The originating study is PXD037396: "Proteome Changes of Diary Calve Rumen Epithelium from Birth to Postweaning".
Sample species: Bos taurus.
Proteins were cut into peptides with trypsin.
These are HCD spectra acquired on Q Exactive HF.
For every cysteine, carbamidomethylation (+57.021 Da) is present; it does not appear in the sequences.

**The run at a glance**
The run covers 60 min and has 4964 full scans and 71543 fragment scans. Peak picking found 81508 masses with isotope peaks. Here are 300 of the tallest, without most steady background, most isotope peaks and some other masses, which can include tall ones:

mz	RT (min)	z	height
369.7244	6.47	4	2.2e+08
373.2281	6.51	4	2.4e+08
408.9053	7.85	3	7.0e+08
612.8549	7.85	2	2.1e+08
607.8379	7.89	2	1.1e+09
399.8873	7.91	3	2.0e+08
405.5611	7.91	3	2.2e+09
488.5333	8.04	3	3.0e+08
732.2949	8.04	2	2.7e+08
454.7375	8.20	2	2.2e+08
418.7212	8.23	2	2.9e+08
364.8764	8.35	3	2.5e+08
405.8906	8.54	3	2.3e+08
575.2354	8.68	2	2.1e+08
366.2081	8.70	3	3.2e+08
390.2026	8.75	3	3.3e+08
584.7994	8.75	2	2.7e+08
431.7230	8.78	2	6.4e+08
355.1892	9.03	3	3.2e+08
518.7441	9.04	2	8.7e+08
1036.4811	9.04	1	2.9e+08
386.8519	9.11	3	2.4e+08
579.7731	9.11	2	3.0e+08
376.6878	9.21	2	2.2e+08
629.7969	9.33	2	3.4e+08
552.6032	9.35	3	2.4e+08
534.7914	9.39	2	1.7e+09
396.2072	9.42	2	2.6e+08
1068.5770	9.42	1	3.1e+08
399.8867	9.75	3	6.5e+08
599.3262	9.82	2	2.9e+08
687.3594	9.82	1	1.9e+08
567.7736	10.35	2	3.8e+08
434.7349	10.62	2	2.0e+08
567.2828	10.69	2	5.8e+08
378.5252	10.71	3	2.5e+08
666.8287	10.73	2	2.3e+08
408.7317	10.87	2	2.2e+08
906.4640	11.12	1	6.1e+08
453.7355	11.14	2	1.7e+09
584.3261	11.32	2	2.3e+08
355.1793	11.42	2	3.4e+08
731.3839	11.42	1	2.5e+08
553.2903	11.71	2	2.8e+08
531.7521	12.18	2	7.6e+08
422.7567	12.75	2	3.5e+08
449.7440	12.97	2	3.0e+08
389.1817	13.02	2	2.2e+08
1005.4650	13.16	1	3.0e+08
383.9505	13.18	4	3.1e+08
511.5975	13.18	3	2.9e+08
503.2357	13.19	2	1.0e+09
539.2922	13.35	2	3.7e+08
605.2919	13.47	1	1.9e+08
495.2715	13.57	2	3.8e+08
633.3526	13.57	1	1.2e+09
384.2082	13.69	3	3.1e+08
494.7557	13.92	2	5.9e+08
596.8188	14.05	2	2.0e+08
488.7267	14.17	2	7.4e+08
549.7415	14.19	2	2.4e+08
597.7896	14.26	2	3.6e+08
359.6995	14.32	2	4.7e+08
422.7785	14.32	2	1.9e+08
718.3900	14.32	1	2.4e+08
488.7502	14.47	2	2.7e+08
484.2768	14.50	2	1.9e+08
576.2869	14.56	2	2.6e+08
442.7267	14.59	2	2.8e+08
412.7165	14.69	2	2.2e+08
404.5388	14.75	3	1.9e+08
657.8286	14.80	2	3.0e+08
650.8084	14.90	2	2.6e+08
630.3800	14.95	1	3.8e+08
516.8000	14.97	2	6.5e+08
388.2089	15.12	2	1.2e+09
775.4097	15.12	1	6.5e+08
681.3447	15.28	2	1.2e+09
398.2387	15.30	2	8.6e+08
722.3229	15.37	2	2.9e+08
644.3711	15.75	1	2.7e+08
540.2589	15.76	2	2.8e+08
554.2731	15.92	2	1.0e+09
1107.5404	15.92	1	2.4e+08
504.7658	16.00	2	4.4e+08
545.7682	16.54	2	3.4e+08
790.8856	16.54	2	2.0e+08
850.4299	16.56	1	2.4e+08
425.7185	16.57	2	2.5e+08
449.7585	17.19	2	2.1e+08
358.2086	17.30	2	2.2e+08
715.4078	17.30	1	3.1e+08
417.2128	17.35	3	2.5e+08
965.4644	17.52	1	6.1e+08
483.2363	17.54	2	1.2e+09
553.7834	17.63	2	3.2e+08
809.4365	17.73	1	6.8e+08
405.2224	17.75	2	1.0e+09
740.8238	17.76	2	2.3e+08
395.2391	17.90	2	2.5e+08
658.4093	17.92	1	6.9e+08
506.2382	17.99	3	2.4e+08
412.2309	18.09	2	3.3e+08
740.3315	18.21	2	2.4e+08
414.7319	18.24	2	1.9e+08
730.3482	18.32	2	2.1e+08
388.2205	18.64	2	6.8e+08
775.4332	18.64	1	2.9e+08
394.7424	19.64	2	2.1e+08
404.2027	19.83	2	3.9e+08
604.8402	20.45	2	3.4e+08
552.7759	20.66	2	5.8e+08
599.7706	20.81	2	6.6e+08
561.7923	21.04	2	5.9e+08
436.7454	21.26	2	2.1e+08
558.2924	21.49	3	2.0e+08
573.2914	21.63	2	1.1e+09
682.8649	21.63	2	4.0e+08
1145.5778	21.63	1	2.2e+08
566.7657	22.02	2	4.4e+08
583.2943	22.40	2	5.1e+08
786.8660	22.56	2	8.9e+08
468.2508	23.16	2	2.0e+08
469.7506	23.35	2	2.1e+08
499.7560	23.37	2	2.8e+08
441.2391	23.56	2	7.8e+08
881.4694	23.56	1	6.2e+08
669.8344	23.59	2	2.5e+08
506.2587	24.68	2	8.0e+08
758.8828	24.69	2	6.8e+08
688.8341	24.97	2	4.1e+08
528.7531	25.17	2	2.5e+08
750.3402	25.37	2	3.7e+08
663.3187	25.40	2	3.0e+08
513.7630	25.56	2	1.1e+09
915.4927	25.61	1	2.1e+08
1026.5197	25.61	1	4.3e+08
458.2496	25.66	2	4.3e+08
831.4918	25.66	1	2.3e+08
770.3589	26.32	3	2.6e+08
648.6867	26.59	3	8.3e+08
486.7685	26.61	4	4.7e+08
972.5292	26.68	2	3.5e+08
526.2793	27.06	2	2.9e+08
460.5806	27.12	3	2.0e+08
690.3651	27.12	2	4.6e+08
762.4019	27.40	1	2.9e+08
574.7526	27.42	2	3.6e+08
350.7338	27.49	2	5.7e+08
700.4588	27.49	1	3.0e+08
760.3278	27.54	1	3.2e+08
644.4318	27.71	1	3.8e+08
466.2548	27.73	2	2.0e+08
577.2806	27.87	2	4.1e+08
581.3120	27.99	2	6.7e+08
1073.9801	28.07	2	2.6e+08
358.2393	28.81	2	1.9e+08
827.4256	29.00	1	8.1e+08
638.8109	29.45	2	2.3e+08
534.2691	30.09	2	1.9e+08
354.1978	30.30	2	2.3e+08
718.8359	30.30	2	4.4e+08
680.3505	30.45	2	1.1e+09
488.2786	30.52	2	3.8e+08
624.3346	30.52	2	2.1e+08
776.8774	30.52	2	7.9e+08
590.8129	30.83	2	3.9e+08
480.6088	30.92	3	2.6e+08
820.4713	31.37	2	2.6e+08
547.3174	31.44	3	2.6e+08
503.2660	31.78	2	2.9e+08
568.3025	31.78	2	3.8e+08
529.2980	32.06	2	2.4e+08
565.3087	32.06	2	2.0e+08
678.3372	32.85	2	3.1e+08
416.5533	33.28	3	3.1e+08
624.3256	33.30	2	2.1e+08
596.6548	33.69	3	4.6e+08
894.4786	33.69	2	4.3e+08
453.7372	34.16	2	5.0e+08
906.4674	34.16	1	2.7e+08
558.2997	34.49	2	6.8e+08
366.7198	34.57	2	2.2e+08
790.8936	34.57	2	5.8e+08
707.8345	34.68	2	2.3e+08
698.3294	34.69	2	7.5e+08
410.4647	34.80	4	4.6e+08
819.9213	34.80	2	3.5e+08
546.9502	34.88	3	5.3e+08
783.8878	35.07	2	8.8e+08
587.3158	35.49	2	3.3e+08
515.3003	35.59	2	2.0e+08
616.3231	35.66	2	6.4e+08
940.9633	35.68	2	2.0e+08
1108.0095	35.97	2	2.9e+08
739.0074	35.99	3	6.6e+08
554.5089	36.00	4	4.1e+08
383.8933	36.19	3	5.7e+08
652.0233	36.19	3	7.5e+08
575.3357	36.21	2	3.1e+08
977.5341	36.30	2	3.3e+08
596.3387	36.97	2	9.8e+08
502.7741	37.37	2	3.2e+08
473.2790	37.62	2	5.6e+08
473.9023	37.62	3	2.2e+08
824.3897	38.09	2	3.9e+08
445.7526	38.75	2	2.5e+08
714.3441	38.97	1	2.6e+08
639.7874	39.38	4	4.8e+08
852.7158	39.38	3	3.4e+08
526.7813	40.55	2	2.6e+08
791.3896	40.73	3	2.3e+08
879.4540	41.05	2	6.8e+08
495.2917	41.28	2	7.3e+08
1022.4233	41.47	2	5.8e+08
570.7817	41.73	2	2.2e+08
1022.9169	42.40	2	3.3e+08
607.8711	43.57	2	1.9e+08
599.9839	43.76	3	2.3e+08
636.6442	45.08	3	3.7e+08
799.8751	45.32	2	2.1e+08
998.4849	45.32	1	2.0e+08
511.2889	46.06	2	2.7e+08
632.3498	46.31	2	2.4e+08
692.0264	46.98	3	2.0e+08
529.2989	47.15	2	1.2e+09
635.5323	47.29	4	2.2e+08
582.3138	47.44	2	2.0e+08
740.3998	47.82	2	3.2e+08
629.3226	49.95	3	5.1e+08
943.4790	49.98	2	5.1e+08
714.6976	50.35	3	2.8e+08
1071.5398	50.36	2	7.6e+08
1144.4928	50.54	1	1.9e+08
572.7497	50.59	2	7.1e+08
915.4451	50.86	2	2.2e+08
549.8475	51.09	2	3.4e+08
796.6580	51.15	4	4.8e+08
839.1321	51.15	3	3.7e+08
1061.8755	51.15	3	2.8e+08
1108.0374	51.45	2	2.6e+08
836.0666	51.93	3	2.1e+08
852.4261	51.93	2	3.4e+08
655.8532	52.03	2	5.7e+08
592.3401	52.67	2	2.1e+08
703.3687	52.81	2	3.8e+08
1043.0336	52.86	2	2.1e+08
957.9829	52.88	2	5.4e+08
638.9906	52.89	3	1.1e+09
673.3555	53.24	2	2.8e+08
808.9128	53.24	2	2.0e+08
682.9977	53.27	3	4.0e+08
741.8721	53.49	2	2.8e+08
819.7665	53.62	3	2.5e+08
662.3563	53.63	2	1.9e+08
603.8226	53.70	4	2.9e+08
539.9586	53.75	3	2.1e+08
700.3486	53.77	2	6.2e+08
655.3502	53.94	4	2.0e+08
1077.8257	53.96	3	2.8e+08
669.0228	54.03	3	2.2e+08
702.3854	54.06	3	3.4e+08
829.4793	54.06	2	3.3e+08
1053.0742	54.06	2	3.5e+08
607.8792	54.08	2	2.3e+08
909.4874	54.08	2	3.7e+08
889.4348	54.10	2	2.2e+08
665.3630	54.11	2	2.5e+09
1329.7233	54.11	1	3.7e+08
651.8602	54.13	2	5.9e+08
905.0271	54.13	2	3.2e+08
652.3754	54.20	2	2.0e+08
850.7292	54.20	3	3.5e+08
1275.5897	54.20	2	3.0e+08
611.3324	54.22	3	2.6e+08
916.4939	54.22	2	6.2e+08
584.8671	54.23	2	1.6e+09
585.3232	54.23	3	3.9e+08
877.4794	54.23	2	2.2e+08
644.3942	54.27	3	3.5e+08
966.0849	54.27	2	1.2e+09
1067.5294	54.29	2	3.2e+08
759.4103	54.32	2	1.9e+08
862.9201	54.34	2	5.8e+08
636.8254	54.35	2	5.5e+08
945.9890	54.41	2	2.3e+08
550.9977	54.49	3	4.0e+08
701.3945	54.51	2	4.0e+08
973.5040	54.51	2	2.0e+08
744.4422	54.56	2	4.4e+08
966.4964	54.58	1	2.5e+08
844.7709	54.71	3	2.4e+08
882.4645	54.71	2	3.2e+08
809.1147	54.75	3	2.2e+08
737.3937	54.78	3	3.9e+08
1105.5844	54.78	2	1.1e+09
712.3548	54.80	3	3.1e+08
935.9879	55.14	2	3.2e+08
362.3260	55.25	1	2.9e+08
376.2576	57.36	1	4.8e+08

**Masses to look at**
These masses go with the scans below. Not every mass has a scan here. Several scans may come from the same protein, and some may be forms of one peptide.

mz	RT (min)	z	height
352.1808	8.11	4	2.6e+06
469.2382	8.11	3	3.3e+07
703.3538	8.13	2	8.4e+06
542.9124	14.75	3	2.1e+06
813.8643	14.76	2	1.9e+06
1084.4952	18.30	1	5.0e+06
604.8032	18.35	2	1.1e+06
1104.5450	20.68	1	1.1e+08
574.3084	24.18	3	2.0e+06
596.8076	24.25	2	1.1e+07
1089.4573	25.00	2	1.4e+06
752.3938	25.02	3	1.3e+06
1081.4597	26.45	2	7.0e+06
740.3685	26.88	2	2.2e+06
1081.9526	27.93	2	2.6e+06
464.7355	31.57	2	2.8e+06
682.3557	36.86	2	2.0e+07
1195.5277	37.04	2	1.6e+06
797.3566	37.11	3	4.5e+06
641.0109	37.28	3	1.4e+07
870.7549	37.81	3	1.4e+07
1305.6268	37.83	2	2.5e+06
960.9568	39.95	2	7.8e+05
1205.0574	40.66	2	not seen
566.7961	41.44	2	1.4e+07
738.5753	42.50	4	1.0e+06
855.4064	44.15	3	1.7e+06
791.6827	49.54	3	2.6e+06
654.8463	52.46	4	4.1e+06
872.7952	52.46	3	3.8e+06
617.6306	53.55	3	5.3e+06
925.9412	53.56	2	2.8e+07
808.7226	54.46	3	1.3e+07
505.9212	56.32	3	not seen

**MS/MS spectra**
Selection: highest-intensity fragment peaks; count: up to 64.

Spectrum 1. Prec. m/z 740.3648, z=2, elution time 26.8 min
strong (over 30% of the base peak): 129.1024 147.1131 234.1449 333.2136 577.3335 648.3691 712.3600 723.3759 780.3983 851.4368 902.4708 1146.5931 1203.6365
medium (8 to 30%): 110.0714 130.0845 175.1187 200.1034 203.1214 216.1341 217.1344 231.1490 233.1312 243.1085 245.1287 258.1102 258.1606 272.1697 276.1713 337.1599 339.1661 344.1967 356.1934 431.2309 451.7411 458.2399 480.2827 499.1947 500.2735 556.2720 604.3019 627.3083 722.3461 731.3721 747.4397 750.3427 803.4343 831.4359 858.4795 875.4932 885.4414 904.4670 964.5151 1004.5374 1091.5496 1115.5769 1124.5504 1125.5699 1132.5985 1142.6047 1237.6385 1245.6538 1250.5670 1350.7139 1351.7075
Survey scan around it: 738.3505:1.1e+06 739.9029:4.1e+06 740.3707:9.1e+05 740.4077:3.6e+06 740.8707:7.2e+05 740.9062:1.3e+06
Interpreted peaks:
- y1, 175.1187
- y2, 272.1697
- y7, 723.3759
- y8, 780.3983
- y9, 851.4368
- y10, 964.5151
- y11, 1124.5504
- y12, 1237.6385
- b2, 243.1085
- b3, 356.1934
- b3-NH3, 339.1661
- b4-NH3, 499.1947
- precursor-H2O++, 731.3721
- internal LCLA, 458.2399
Match: QNLCLAGPGPAEPR
Match probability: 0.90
From: Lysophosphatidylserine lipase ABHD12 (ABHD12, Q08DW9)
Looks chimeric with: KFAQEQVAPFVSK [z=2] - y1 147.1131, y2 234.1449, b2 276.1713, y3 333.2136, y4 480.2827, y5 577.3335, y6 648.3691, y7 747.4397, b7 831.4359, y8 875.4932, b8 902.4708, y9 1004.5374, y10 1132.5985, b10 1146.5931, y11 1203.6365, b11 1245.6538

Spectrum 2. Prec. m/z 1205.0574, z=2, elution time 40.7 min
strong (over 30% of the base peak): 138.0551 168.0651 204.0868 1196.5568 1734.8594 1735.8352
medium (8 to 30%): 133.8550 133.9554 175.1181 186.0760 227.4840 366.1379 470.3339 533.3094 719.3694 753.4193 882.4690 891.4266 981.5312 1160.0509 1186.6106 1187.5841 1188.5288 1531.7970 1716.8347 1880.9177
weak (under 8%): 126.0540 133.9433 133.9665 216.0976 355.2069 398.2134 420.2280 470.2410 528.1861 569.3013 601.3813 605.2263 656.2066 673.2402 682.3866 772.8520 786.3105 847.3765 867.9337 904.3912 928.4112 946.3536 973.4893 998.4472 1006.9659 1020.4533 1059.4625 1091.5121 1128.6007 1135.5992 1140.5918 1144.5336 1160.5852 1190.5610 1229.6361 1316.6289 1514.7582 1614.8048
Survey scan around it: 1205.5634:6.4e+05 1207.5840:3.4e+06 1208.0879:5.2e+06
Interpreted peaks:
- y3, 355.2069
- y4, 470.2410
- y5, 569.3013
- y6, 682.3866
- y7, 753.4193
- y8, 882.4690
- y9, 981.5312
- y10, 1128.6007
- y11, 1229.6361
- b2, 216.0976
- HexNAc fragment oxonium, 138.0551
- HexNAc-2H2O oxonium, 168.0651
- HexNAc-H2O oxonium, 186.0760
- HexNAc oxonium, 204.0868
- HexHexNAc oxonium, 366.1379
- Hex2HexNAc oxonium, 528.1861
- Y1++, 867.9337
- Y1, 1734.8594
- Y1+Fuc, 1880.9177
Match: TN(HexNAc2Hex2Fuc1)STFVEALVDHAK selected as M+1
Match probability: 0.90
From: Prosaposin (PSAP, P26779)

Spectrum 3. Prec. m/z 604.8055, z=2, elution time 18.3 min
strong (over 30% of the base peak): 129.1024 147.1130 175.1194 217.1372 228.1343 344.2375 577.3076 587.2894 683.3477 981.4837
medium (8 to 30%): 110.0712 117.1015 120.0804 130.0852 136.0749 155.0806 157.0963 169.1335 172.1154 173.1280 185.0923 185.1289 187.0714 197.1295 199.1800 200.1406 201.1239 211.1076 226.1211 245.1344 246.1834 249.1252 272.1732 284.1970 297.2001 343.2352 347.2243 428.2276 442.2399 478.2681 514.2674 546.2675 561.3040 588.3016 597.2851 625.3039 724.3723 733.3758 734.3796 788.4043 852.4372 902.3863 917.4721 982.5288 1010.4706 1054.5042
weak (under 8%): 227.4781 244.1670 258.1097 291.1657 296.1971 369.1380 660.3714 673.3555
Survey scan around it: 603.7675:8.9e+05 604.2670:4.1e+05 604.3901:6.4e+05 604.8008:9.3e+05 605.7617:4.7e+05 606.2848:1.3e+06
Interpreted peaks:
- y1, 147.1130
- y2, 246.1834
- y3, 347.2243
- y4, 478.2681
- y5, 625.3039
- y6, 724.3723
- y7, 852.4372
- y8, 981.4837
- b2, 228.1343
- y1-H2O, 129.1024
- y1-NH3, 130.0852
- y5-CH4SO, 561.3040
- y6-CH4SO, 660.3714
- y8-CH4SO, 917.4721
- y9-H2O++, 546.2675
- b2-NH3, 211.1076
- a2, 200.1406
Match: VQEQVM(ox)MTVK
Match probability: 0.95
Runners-up: VQEQVMM(ox)TVK 0.05
From: Plakophilin-1 (PKP1, Q28161)

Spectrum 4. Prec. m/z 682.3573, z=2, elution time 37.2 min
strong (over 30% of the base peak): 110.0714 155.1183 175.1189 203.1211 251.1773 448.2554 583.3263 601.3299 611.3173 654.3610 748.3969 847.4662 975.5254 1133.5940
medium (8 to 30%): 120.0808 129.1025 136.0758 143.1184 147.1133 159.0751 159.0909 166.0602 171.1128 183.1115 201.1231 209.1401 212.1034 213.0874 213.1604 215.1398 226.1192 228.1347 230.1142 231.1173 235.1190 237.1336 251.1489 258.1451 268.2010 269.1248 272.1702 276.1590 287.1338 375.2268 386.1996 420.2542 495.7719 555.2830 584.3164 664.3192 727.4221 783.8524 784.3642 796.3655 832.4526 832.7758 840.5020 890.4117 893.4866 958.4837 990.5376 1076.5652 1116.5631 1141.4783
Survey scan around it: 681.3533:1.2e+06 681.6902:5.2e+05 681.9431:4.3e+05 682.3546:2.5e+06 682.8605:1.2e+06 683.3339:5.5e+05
Interpreted peaks:
- y1, 175.1189
- y5, 601.3299
- y6, 748.3969
- y7, 847.4662
- y8, 975.5254
- y9, 1076.5652
- y10, 1133.5940
- b2, 231.1173
- y10-NH3, 1116.5631
- a2, 203.1211
- internal GTQ-H2O, 269.1248
- internal GTQ, 287.1338
- F immonium, 120.0808
Match: VMGTQVFPEVTR
Match probability: 0.99
From: Plakophilin-1 (PKP1, Q28161)

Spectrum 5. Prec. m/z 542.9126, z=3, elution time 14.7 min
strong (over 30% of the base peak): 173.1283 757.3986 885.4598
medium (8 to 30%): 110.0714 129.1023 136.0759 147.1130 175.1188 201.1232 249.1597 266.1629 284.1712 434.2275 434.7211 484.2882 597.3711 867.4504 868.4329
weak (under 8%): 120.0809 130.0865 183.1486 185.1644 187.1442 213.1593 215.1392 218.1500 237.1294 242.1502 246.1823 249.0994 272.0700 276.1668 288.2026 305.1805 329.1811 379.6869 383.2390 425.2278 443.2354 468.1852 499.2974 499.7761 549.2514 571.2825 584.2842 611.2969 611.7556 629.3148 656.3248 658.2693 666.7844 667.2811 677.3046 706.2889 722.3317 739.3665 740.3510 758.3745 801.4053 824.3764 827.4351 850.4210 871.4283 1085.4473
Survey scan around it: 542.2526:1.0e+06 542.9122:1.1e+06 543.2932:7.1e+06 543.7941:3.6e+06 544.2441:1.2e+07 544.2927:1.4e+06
Interpreted peaks:
- y1, 147.1130
- y2, 218.1500
- y3, 305.1805
- y4, 434.2275
- y5, 549.2514
- y6, 677.3046
- y7, 824.3764
- y9, 1085.4473
- y10++, 611.7556
- y1-H2O, 129.1023
- y1-NH3, 130.0865
- y2-NH3, 201.1232
- y11-H2O++, 666.7844
- y11-NH3++, 667.2811
- a2, 249.1597
- H immonium, 110.0714
- F immonium, 120.0809
- Y immonium, 136.0759
Match: YIQHTCFQDESAK
Match probability: 0.99
From: Plakophilin-1 (PKP1, Q28161)

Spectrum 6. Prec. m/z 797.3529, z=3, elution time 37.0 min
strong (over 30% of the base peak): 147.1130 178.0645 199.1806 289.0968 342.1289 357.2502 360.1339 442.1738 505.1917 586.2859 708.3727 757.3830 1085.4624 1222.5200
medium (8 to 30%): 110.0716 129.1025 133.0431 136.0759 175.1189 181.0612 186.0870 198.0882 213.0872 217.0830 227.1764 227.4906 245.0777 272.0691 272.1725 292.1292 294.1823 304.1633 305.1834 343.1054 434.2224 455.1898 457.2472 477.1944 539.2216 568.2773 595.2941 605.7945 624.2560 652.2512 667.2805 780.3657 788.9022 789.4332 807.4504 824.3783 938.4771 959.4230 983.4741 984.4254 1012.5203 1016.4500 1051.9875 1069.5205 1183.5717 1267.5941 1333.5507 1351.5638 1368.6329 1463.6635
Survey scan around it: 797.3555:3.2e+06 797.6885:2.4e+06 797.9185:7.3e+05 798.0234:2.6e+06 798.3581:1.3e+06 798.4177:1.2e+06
Relative to scan 5, this peptide measures about 763.32 Da heavier. The peaks in common include scan 5's y1, y3, y4, y7 and y9.
Interpreted peaks:
- y1, 147.1130
- y3, 305.1834
- y4, 434.2224
- y7, 824.3783
- y8, 984.4254
- y9, 1085.4624
- y10, 1222.5200
- y12, 1463.6635
- y16++, 959.4230
- b2, 289.0968
- b3, 360.1339
- y1-H2O, 129.1025
- y11-NH3, 1333.5507
- y11-NH3++, 667.2805
- b2-NH3, 272.0691
- b3-H2O, 342.1289
- b3-NH3, 343.1054
- a1, 133.0431
- internal GAY, 292.1292
- internal GAYY, 455.1898
- internal YYIQ, 568.2773
- H immonium, 110.0716
- Y immonium, 136.0759
Match: CQAIGAYYIQHTCFQDESAK
Match probability: 0.99
From: Plakophilin-1 (PKP1, Q28161)

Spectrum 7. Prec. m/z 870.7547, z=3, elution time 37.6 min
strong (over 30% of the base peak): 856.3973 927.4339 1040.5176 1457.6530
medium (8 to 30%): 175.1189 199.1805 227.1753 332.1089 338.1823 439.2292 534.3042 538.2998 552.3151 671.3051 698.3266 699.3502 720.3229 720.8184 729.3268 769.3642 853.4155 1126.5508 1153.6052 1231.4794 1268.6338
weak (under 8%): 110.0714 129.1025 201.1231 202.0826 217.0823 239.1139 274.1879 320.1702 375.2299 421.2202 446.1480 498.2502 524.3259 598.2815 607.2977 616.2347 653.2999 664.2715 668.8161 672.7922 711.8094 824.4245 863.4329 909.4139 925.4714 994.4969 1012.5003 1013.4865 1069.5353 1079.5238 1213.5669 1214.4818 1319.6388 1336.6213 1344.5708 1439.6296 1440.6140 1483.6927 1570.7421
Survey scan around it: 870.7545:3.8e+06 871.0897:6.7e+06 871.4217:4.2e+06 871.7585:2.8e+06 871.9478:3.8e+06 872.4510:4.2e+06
Interpreted peaks:
- y1, 175.1189
- y2, 274.1879
- y3, 375.2299
- y4, 538.2998
- y5, 698.3266
- y6, 769.3642
- y7, 856.3973
- y8, 927.4339
- y9, 1040.5176
- y10, 1153.6052
- y11, 1268.6338
- y12++, 699.3502
- b2, 227.1753
- b5, 552.3151
- b8, 824.4245
- b9, 925.4714
- b10, 1012.5003
- b11, 1126.5508
- b12, 1213.5669
- b12++, 607.2977
- b14, 1457.6530
- b14++, 729.3268
- b15, 1570.7421
- y8-H2O, 909.4139
- b5-H2O, 534.3042
- b10-H2O, 994.4969
- b10-NH3++, 498.2502
- b12-H2O++, 598.2815
- b14-H2O, 1439.6296
- b14-NH3, 1440.6140
- b14-H2O++, 720.3229
- b14-NH3++, 720.8184
- a2, 199.1805
- internal TV, 201.1231
- internal SN, 202.0826
- internal SE, 217.0823
- internal HT, 239.1139
- internal SED, 332.1089
- internal LTSH, 439.2292
- internal NSED, 446.1480
- H immonium, 110.0714
Match: LLTSHTGNTSNSEDILASACYTVR
Match probability: 0.99
From: Plakophilin-1 (PKP1, Q28161)

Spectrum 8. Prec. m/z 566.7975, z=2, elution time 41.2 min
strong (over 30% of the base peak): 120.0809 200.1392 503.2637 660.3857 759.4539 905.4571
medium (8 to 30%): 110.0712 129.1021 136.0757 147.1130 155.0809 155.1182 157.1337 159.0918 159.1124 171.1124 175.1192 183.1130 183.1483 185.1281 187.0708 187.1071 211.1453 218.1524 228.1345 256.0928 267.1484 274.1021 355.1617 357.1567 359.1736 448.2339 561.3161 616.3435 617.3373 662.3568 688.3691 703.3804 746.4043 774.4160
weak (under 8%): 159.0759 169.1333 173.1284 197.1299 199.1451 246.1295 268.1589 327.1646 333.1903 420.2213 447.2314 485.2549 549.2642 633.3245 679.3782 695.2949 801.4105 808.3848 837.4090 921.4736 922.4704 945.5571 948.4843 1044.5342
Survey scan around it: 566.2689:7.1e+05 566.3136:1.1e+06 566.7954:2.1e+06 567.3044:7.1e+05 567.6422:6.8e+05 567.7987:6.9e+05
Interpreted peaks:
- y1, 147.1130
- y2, 218.1524
- y5, 503.2637
- y6, 616.3435
- y7, 703.3804
- y8, 774.4160
- y9, 905.4571
- b2, 228.1345
- b3, 359.1736
- y1-H2O, 129.1021
- a2, 200.1392
- internal PGMA, 357.1567
Match: NLMASLPGMAK
Match probability: 0.99
From: Plakophilin-1 (PKP1, Q28161)

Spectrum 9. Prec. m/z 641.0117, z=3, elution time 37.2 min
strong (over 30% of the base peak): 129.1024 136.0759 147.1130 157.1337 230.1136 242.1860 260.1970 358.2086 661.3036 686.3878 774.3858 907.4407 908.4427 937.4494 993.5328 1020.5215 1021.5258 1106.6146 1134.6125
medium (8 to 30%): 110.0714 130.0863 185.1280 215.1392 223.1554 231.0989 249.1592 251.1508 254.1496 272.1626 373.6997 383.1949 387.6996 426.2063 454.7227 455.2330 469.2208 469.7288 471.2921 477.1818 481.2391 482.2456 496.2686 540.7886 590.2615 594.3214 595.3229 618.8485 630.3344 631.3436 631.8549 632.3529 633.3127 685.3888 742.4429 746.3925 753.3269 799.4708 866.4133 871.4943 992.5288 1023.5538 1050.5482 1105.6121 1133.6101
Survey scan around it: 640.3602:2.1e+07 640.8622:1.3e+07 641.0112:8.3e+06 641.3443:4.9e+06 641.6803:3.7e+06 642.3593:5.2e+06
Interpreted peaks: no assignments
Match: unknown

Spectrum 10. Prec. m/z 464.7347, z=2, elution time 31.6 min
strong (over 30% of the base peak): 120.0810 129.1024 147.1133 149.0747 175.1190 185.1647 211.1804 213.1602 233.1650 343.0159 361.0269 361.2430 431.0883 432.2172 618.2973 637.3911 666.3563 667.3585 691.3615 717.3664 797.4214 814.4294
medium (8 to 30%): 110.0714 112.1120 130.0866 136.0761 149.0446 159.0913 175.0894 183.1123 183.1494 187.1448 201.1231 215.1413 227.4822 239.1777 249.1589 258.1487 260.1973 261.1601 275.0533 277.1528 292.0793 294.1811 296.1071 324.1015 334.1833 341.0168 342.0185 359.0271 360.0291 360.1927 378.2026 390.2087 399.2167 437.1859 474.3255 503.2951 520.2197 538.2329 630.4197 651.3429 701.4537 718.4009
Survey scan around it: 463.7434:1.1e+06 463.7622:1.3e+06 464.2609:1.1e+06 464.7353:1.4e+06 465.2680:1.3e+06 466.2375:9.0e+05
Interpreted peaks:
- y1, 147.1133
- y2, 260.1973
- y3, 361.2430
- y4, 474.3255
- y5, 637.3911
- y6, 797.4214
- y6++, 399.2167
- b2, 292.0793
- y1-H2O, 129.1024
- y1-NH3, 130.0866
- y6-H2O++, 390.2087
- Y immonium, 136.0761
Match: MCYLTIK
Match probability: 0.99
From: Coatomer subunit gamma-1 (COPG1, P53620) (or a close relative)

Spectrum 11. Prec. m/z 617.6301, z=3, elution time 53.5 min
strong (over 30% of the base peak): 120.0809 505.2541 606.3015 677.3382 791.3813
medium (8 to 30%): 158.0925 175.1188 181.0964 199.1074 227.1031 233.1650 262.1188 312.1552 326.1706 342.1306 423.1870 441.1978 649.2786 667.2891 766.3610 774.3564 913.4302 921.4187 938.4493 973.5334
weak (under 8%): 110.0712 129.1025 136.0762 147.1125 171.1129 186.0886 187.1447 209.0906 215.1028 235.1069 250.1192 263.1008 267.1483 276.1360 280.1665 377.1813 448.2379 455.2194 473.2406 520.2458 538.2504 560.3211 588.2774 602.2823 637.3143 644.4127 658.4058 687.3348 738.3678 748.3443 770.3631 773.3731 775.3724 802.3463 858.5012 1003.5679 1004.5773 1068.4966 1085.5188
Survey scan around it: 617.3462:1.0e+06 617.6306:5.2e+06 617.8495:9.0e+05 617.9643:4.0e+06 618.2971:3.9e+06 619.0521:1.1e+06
Interpreted peaks:
- y1, 175.1188
- y3, 448.2379
- y4, 505.2541
- y5, 606.3015
- y6, 677.3382
- y7, 791.3813
- y8, 938.4493
- y9, 1085.5188
- b2, 227.1031
- b3, 326.1706
- b4, 441.1978
- b5, 538.2504
- b6, 667.2891
- b7, 766.3610
- b8, 913.4302
- y1-NH3, 158.0925
- y7-H2O, 773.3731
- y7-NH3, 774.3564
- y8-NH3, 921.4187
- y9-NH3, 1068.4966
- b2-H2O, 209.0906
- b4-H2O, 423.1870
- b6-H2O, 649.2786
- b7-H2O, 748.3443
- a2, 199.1074
- a7, 738.3678
- internal NA, 186.0886
- internal VD, 215.1028
- internal FN, 262.1188
- internal PVD, 312.1552
- internal DPE, 342.1306
- internal PEVF, 473.2406
- internal PVDPEV, 637.3143
- F immonium, 120.0809
Match: EPVDPEVFFNATGCLR
Match probability: 0.99
From: Plakophilin-1 (PKP1, Q28161)

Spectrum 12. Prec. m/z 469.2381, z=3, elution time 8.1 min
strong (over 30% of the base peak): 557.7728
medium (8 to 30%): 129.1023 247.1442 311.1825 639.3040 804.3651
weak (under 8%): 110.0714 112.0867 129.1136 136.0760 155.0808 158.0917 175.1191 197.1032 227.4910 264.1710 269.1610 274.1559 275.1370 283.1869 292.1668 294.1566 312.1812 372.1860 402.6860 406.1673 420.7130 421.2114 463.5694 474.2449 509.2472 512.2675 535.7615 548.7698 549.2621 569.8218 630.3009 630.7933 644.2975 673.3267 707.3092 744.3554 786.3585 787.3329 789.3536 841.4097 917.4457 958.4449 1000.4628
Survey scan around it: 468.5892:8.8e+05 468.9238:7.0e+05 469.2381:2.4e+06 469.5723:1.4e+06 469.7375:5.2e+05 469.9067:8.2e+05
Interpreted peaks:
- y1, 175.1191
- y6, 707.3092
- y7, 804.3651
- y7++, 402.6860
- y9++, 509.2472
- y10++, 557.7728
- y10+++, 372.1860
- y11++, 639.3040
- b2, 292.1668
- y1-NH3, 158.0917
- y7-H2O, 786.3585
- y7-NH3, 787.3329
- y9-NH3, 1000.4628
- y10-H2O++, 548.7698
- y10-NH3++, 549.2621
- y11-H2O++, 630.3009
- y11-NH3++, 630.7933
- b2-H2O, 274.1559
- b2-NH3, 275.1370
- a2, 264.1710
- internal PG, 155.0808
- internal PGR, 311.1825
- internal YPGR, 474.2449
- R-NH3 immonium, 112.0867
- R immonium, 129.1136
- Y immonium, 136.0760
Match: KYPGRPPSCTSR
Match probability: 0.99
From: Plakophilin-1 (PKP1, Q28161)

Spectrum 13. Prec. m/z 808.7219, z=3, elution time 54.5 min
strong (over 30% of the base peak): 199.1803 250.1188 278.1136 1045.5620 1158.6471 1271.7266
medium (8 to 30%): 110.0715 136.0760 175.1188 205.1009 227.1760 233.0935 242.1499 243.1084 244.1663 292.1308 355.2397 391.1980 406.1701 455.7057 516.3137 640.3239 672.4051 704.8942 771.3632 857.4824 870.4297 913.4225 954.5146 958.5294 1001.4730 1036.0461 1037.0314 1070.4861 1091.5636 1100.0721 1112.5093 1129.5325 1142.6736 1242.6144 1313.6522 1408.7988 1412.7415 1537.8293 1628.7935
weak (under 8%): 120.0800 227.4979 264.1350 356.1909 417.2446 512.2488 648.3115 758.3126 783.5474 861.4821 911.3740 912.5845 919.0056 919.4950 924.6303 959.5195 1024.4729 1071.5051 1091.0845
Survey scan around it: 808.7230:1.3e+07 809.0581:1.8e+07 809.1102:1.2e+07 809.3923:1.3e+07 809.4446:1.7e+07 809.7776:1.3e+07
Interpreted peaks:
- y2, 244.1663
- y5, 640.3239
- y6, 771.3632
- y7, 870.4297
- y8, 1001.4730
- y9, 1129.5325
- y10, 1242.6144
- y11, 1313.6522
- y14, 1628.7935
- b2, 278.1136
- b3, 391.1980
- y9-NH3, 1112.5093
- a2, 250.1188
- internal INQ, 356.1909
- internal NQY, 406.1701
- H immonium, 110.0715
- Y immonium, 136.0760
Match: NYINQYSEVAIQMVMHMQPK
Match probability: 0.99
From: Prosaposin (PSAP, P26779)

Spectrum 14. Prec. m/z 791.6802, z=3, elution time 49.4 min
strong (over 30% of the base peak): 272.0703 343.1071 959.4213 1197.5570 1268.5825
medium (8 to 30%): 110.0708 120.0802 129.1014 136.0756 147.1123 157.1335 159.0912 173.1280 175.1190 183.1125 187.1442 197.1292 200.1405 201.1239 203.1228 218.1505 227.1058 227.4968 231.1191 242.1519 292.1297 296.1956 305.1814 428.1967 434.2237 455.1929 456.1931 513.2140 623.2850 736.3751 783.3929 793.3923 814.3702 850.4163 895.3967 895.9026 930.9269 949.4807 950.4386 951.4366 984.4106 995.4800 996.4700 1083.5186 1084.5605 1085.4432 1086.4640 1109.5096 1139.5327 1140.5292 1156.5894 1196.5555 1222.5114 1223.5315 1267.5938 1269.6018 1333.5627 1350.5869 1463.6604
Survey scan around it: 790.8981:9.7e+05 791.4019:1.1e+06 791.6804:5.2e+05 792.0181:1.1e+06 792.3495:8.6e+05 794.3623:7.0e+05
Against scan 6, this peptide measures about 17.02 Da lighter. The peaks in common include that scan's y1, y3, y4, y8, y9, y10, y12 and y16++. Shifted by that mass: scan 6's b2 to 272.0703, b3 to 343.1071.
Interpreted peaks:
- y1, 147.1123
- y2, 218.1505
- y3, 305.1814
- y4, 434.2237
- y8, 984.4106
- y9, 1085.4432
- y10, 1222.5114
- y11, 1350.5869
- y12, 1463.6604
- y14++, 895.3967
- y15++, 930.9269
- y16++, 959.4213
- b2, 272.0703
- b3, 343.1071
- b4, 456.1931
- b5, 513.2140
- y1-H2O, 129.1014
- y2-H2O, 200.1405
- y2-NH3, 201.1239
- y11-NH3, 1333.5627
- y16-H2O++, 950.4386
- a4, 428.1967
- internal IQ, 242.1519
- internal GAY, 292.1297
- internal GAYY, 455.1929
- H immonium, 110.0708
- F immonium, 120.0802
- Y immonium, 136.0756
- y14++ 13C, 895.9026
Match: CQ(-nh3)AIGAYYIQHTCFQDESAK
Match probability: 0.75
From: Plakophilin-1 (PKP1, Q28161), if the peptide is right

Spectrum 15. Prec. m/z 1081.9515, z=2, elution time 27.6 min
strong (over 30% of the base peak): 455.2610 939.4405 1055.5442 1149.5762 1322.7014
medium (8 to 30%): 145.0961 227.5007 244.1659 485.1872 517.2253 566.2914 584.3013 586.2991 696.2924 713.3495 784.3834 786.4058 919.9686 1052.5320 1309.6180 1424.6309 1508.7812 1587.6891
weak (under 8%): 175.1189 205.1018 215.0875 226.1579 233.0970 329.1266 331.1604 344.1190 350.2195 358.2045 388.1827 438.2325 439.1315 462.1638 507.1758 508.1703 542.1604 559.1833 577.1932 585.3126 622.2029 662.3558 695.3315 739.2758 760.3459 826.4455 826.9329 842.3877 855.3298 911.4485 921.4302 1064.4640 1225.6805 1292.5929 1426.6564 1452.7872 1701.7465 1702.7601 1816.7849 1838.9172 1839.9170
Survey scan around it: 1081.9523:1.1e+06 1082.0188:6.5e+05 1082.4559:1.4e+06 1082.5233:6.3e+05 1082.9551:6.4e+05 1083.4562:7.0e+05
Interpreted peaks:
- y2, 244.1659
- y3, 358.2045
- y4, 455.2610
- y5, 584.3013
- y6, 713.3495
- y7, 842.3877
- y8, 939.4405
- y9, 1052.5320
- y10, 1149.5762
- y11, 1309.6180
- y12, 1424.6309
- y13, 1587.6891
- y14, 1701.7465
- y15, 1816.7849
- b2, 233.0970
- b4, 462.1638
- b6, 739.2758
- y4-NH3, 438.2325
- y5-H2O, 566.2914
- y6-H2O, 695.3315
- y8-H2O, 921.4302
- y11-NH3, 1292.5929
- b2-H2O, 215.0875
- b3-H2O, 329.1266
- b5-NH3, 559.1833
- a2, 205.1018
- internal NN(deam)N, 344.1190
- internal YDC, 439.1315
- internal PEEE, 485.1872
- internal N(deam)NYD, 508.1703
- y14 13C, 1702.7601
Match: MTNN(deam)NYDCPLPEEEPNPK
Match probability: 0.98
From: Plakophilin-1 (PKP1, Q28161)

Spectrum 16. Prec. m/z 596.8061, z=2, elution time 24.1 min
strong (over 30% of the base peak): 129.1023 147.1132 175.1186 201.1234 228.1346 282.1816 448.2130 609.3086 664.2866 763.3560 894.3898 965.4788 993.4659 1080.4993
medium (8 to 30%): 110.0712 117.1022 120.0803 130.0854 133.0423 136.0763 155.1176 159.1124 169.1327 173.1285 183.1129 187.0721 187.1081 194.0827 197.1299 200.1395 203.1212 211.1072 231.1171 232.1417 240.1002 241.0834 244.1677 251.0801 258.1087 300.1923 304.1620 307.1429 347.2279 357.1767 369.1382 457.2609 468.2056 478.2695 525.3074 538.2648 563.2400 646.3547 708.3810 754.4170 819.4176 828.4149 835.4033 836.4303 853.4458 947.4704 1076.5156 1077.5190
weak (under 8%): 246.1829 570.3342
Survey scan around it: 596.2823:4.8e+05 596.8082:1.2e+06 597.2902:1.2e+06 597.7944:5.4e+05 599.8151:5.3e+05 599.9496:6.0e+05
Relative to scan 3, the neutral mass is about 16.00 Da lighter. Recurring here: scan 3's b2, y1, y2, y3 and y4. Shifted by that mass: that scan's y5 to 609.3086, y6 to 708.3810, y7 to 836.4303, y8 to 965.4788.
Interpreted peaks:
- y1, 147.1132
- y2, 246.1829
- y3, 347.2279
- y4, 478.2695
- y5, 609.3086
- y6, 708.3810
- y7, 836.4303
- y8, 965.4788
- b2, 228.1346
- b3, 357.1767
- y1-H2O, 129.1023
- y1-NH3, 130.0854
- y7-NH3, 819.4176
- y8-H2O, 947.4704
- y9-NH3, 1076.5156
- y9-H2O++, 538.2648
- b2-NH3, 211.1072
- b4-NH3, 468.2056
- a2, 200.1395
- y9-NH3 13C, 1077.5190
Match: VQEQVMMTVK
Match probability: 0.99
From: Plakophilin-1 (PKP1, Q28161)

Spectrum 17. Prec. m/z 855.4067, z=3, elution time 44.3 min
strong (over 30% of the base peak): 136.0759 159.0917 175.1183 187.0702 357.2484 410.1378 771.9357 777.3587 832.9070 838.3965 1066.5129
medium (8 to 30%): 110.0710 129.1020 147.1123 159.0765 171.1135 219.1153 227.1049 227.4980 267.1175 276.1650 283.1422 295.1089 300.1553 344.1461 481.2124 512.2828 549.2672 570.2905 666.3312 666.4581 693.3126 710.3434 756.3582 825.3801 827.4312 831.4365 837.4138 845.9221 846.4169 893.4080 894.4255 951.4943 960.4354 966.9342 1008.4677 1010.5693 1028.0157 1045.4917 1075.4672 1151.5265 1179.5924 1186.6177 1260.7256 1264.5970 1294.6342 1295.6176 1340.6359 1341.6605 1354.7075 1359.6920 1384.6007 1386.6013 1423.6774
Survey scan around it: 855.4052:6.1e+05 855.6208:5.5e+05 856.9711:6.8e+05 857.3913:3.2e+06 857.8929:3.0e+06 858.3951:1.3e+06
Interpreted peaks:
- y1, 147.1123
- y4, 512.2828
- y10, 1010.5693
- y13, 1359.6920
- y19++, 1028.0157
- b2, 295.1089
- b3, 410.1378
- y1-H2O, 129.1020
- y13-H2O, 1341.6605
- a2, 267.1175
- H immonium, 110.0710
- Y immonium, 136.0759
Match: YMDVPENNQLGYEAGSVALHVEK selected as M+1
Match probability: 0.80
From: dipeptidyl-peptidase IV (DPP9, A0AAA9TPR5), if the peptide is right

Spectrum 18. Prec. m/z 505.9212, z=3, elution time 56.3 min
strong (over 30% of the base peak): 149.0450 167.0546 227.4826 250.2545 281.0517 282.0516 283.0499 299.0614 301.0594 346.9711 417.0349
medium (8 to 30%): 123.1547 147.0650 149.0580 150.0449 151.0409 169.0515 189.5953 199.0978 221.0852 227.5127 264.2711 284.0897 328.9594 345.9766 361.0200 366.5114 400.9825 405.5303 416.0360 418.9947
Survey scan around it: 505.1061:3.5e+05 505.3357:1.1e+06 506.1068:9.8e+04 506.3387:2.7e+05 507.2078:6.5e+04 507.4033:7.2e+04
Interpreted peaks: no assignments
Match: none found

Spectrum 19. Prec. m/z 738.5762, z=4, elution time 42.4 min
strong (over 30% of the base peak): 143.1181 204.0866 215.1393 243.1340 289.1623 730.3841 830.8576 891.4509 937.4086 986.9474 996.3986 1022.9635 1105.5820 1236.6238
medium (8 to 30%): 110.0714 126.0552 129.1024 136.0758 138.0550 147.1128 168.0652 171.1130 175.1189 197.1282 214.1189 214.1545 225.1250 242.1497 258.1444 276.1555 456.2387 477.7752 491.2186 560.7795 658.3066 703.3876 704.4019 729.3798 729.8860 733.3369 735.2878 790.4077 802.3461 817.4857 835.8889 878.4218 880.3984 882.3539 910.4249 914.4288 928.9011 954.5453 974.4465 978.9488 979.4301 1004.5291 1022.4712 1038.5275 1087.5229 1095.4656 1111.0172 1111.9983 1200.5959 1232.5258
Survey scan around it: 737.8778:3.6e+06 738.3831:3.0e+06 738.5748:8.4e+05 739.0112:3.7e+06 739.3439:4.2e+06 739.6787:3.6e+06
Interpreted peaks: no assignments
Match: not identified

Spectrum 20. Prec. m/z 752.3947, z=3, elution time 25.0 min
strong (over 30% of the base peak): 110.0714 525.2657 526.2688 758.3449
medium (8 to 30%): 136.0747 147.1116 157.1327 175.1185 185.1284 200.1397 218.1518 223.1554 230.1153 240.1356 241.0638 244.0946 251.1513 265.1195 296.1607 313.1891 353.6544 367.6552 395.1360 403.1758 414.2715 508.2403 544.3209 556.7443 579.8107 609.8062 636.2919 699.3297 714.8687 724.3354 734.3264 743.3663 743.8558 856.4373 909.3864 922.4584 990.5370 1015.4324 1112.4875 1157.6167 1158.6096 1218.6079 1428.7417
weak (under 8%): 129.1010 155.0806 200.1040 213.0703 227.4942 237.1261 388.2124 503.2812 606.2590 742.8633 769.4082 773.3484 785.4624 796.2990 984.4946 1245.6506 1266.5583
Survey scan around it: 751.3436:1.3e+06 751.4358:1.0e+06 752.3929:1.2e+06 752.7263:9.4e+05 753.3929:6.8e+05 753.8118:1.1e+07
Interpreted peaks:
- y1, 147.1116
- y2, 218.1518
- y4, 414.2715
- y7, 769.4082
- y8, 856.4373
- y9, 984.4946
- y11, 1218.6079
- y11++, 609.8062
- y13, 1428.7417
- y13++, 714.8687
- y17++, 922.4584
- b2, 185.1284
- b3, 313.1891
- y1-H2O, 129.1010
- y2-H2O, 200.1397
- b3-NH3, 296.1607
- a2, 157.1327
- H immonium, 110.0714
Match: LAQVNEATPLPHQSPEEPVAK
Match probability: 0.99
From: MYB binding protein 1a (MYBBP1A, E1BKX3)

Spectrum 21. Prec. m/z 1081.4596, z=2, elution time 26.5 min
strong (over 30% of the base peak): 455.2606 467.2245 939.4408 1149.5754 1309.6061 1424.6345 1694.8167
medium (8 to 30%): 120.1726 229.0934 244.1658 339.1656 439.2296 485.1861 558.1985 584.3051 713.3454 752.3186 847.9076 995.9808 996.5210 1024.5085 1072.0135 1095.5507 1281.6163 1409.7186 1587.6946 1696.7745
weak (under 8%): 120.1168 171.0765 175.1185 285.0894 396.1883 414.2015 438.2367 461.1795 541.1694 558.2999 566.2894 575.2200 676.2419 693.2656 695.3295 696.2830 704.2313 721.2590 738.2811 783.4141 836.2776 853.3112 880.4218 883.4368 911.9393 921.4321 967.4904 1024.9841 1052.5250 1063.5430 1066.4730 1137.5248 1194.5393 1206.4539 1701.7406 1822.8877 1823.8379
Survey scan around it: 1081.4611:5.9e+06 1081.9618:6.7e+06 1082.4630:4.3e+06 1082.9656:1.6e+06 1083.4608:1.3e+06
Relative to scan 15, the neutral mass is about 0.98 Da lighter. The peaks in common include that scan's y6, y8, y9, y10, y11, y12, y13 and y14. Moved by the same mass: that scan's b4 to 461.1795, b6 to 738.2811.
Interpreted peaks:
- y2, 244.1658
- y4, 455.2606
- y5, 584.3051
- y6, 713.3454
- y8, 939.4408
- y9, 1052.5250
- y10, 1149.5754
- y11, 1309.6061
- y12, 1424.6345
- y13, 1587.6946
- y14, 1701.7406
- b4, 461.1795
- b5, 575.2200
- b6, 738.2811
- b7, 853.3112
- y4-NH3, 438.2367
- y5-H2O, 566.2894
- y6-H2O, 695.3295
- y8-H2O, 921.4321
- b5-NH3, 558.1985
- b6-NH3, 721.2590
- b10-NH3, 1206.4539
- internal NN, 229.0934
- internal PEEE, 485.1861
- internal PEEEPN, 696.2830
Match: MTNNNYDCPLPEEEPNPK
Match probability: 0.99
From: Plakophilin-1 (PKP1, Q28161)

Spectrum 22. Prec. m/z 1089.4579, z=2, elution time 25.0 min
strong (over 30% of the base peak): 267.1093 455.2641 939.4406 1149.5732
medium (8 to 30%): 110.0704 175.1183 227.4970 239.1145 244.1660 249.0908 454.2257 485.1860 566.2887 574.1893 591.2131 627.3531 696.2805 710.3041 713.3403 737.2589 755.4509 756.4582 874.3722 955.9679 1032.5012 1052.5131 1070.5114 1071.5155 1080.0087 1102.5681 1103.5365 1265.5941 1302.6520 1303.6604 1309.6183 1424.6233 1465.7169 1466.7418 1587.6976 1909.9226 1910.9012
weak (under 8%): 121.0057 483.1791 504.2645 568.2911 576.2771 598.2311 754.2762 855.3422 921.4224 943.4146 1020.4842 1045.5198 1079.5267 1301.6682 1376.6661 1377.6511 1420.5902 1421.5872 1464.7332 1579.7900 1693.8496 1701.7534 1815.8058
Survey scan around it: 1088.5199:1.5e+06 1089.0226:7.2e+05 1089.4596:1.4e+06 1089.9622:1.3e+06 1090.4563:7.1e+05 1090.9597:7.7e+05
Compared with scan 21, the neutral mass is about 16.00 Da heavier. Shared peaks include scan 21's y6, y8, y9, y10, y11, y12, y13 and y14. Shifted by that mass: that scan's b5 to 591.2131, b6 to 754.2762.
Interpreted peaks:
- y2, 244.1660
- y4, 455.2641
- y6, 713.3403
- y8, 939.4406
- y9, 1052.5131
- y10, 1149.5732
- y11, 1309.6183
- y12, 1424.6233
- y13, 1587.6976
- y14, 1701.7534
- y15, 1815.8058
- b2, 249.0908
- b5, 591.2131
- b6, 754.2762
- y5-H2O, 566.2887
- y8-H2O, 921.4224
- b5-NH3, 574.1893
- b6-NH3, 737.2589
- internal PEEE, 485.1860
- internal PEEEPN, 696.2805
Match: M(ox)TNNNYDCPLPEEEPNPK
Match probability: 0.99
From: Plakophilin-1 (PKP1, Q28161)

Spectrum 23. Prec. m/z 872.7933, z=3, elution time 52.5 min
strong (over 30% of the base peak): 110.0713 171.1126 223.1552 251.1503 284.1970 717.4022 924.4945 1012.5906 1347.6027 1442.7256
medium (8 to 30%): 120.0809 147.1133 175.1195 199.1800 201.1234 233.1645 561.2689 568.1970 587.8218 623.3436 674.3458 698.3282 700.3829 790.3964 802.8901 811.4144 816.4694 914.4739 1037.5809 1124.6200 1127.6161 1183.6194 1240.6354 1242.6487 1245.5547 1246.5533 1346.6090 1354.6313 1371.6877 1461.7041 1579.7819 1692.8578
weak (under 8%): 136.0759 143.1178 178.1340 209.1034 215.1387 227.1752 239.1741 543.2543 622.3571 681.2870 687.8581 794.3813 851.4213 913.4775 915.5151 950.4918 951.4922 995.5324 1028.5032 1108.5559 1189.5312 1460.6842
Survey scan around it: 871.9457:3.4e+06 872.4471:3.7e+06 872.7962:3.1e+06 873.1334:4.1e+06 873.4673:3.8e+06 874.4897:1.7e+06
Interpreted peaks:
- y1, 175.1195
- y6, 717.4022
- y7, 816.4694
- y9, 1012.5906
- y10, 1127.6161
- y11, 1242.6487
- y12, 1371.6877
- y13, 1442.7256
- y14, 1579.7819
- y14++, 790.3964
- y15, 1692.8578
- y21++, 1183.6194
- b2, 251.1503
- b6, 698.3282
- b7, 811.4144
- b8, 924.4945
- b9, 1037.5809
- b10++, 587.8218
- b11++, 623.3436
- b12++, 687.8581
- b14++, 802.8901
- b15++, 851.4213
- b17++, 950.4918
- y6-NH3, 700.3829
- a2, 223.1552
- internal LL-CO, 199.1800
- internal IS, 201.1234
- internal HA, 209.1034
- internal LL, 227.1752
- H immonium, 110.0713
- F immonium, 120.0809
Match: HISCSLLILHAEDDPVVPFQLGR
Match probability: 0.99
From: Lysophosphatidylserine lipase ABHD12 (ABHD12, Q08DW9)
Looks chimeric with: AVLITGCDSGFGFSLAK [z=2] - y1 147.1133, b2 171.1126, b3 284.1970, y6 622.3571, y9 913.4775, y10 1028.5032, y12 1245.5547, y13 1346.6090

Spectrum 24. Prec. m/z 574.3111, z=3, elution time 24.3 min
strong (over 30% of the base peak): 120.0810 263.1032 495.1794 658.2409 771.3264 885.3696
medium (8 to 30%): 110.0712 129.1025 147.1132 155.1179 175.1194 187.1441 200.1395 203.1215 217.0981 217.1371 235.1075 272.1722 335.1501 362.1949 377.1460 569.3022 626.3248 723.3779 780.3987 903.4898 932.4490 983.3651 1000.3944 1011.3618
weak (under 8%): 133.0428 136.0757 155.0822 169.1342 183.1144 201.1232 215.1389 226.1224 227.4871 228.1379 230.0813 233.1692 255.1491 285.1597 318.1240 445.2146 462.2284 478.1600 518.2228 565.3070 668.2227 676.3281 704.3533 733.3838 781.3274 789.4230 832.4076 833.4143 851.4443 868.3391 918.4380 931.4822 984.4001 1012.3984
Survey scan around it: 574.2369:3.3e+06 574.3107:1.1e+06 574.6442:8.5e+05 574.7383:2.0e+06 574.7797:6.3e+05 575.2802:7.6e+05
Compared with scan 1, this peptide measures about 241.20 Da heavier. Recurring here: that scan's y1, y2, y7, y8 and y9.
Interpreted peaks:
- y1, 175.1194
- y2, 272.1722
- y5, 569.3022
- y5++, 285.1597
- y6, 626.3248
- y7, 723.3779
- y7++, 362.1949
- y8, 780.3987
- y9, 851.4443
- y2-NH3, 255.1491
- y9-H2O, 833.4143
- C(cam) immonium, 133.0428
Match: LKQNLCLAGPGPAEPR
Match probability: 0.90
From: Lysophosphatidylserine lipase ABHD12 (ABHD12, Q08DW9)
Looks chimeric with: FDNLYCCR [z=2] - b2 263.1032, y2 335.1501, b3 377.1460, y3 495.1794, y4 658.2409, y5 771.3264, y6 885.3696, y7 1000.3944

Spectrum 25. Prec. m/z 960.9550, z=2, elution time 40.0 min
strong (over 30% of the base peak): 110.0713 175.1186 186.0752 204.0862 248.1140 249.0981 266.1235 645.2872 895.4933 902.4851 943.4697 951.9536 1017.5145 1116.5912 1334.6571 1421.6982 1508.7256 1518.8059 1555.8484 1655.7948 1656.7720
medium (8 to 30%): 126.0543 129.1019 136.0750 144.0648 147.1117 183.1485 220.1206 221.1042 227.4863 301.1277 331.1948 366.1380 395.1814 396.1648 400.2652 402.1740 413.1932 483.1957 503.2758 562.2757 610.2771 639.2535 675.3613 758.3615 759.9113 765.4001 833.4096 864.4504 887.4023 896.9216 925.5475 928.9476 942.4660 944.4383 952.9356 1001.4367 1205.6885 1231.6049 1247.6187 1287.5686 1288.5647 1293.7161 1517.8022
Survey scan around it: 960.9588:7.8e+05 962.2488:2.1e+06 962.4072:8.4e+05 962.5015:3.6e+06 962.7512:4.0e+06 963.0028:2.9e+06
Interpreted peaks:
- y1, 175.1186
- y4, 562.2757
- y5, 675.3613
- y7, 902.4851
- y8, 1017.5145
- y9, 1116.5912
- y10, 1247.6187
- y11, 1334.6571
- y12, 1421.6982
- y13, 1508.7256
- y14, 1655.7948
- y15++, 896.9216
- b2, 266.1235
- b3, 413.1932
- b2-H2O, 248.1140
- b2-NH3, 249.0981
- b3-H2O, 395.1814
- b3-NH3, 396.1648
- b4-NH3, 483.1957
- precursor-H2O++, 951.9536
- H immonium, 110.0713
Match: QHFSSSMVN(deam)NIINLCR
Match probability: 0.98
From: Plakophilin-1 (PKP1, Q28161)

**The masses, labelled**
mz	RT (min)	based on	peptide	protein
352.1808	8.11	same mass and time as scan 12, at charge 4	KYPGRPPSCTSR	PKP1
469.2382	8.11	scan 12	KYPGRPPSCTSR	PKP1
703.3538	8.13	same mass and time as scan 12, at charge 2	KYPGRPPSCTSR	PKP1
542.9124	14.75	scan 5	YIQHTCFQDESAK	PKP1
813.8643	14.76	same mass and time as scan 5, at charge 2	YIQHTCFQDESAK	PKP1
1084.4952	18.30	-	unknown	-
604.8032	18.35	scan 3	VQEQVM(ox)MTVK (site uncertain)	PKP1
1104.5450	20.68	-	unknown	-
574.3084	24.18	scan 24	LKQNLCLAGPGPAEPR	ABHD12
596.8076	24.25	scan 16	VQEQVMMTVK	PKP1
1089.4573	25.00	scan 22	M(ox)TNNNYDCPLPEEEPNPK	PKP1
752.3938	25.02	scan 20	LAQVNEATPLPHQSPEEPVAK	MYBBP1A
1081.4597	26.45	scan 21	MTNNNYDCPLPEEEPNPK	PKP1
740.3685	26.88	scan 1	QNLCLAGPGPAEPR	ABHD12
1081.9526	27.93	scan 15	MTNN(deam)NYDCPLPEEEPNPK	PKP1
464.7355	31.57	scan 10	MCYLTIK	COPG1 (or a close relative)
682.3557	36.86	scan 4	VMGTQVFPEVTR	PKP1
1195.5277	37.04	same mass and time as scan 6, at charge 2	CQAIGAYYIQHTCFQDESAK	PKP1
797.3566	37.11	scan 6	CQAIGAYYIQHTCFQDESAK	PKP1
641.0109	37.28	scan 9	unknown	-
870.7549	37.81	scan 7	LLTSHTGNTSNSEDILASACYTVR	PKP1
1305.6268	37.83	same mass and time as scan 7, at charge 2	LLTSHTGNTSNSEDILASACYTVR	PKP1
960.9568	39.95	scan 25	QHFSSSMVN(deam)NIINLCR	PKP1
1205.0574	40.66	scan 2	TN(HexNAc2Hex2Fuc1)STFVEALVDHAK selected as M+1	PSAP
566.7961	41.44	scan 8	NLMASLPGMAK	PKP1
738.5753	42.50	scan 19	unknown	-
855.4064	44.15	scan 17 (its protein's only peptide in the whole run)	YMDVPENNQLGYEAGSVALHVEK selected as M+1 (uncertain)	DPP9, if the peptide is right (rests on one peptide)
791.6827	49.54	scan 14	CQ(-nh3)AIGAYYIQHTCFQDESAK (uncertain)	PKP1, if the peptide is right
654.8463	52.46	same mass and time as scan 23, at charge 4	HISCSLLILHAEDDPVVPFQLGR	ABHD12
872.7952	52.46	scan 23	HISCSLLILHAEDDPVVPFQLGR	ABHD12
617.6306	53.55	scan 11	EPVDPEVFFNATGCLR	PKP1
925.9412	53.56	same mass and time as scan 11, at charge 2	EPVDPEVFFNATGCLR	PKP1
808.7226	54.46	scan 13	NYINQYSEVAIQMVMHMQPK	PSAP
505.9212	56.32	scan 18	unknown	-

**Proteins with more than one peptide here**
- Scans 1, 23 and 24: 3 peptides of Lysophosphatidylserine lipase ABHD12 (ABHD12, Q08DW9). These scans cover residues 36-51 and 320-342 of its 398 residues.
- Scans 2 and 13: 2 peptides of Prosaposin (PSAP, P26779). These scans cover residues 215-228 and 244-263 of its 525 residues.
- Scans 3, 4, 5, 6, 7, 8, 11, 12, 15, 16, 21, 22 and 25: 10 peptides of Plakophilin-1 (PKP1, Q28161). These scans cover residues 41-50, 199-210, 262-281, 397-412, 501-518 and 611-673 of its 727 residues. Scan 14 may belong here too.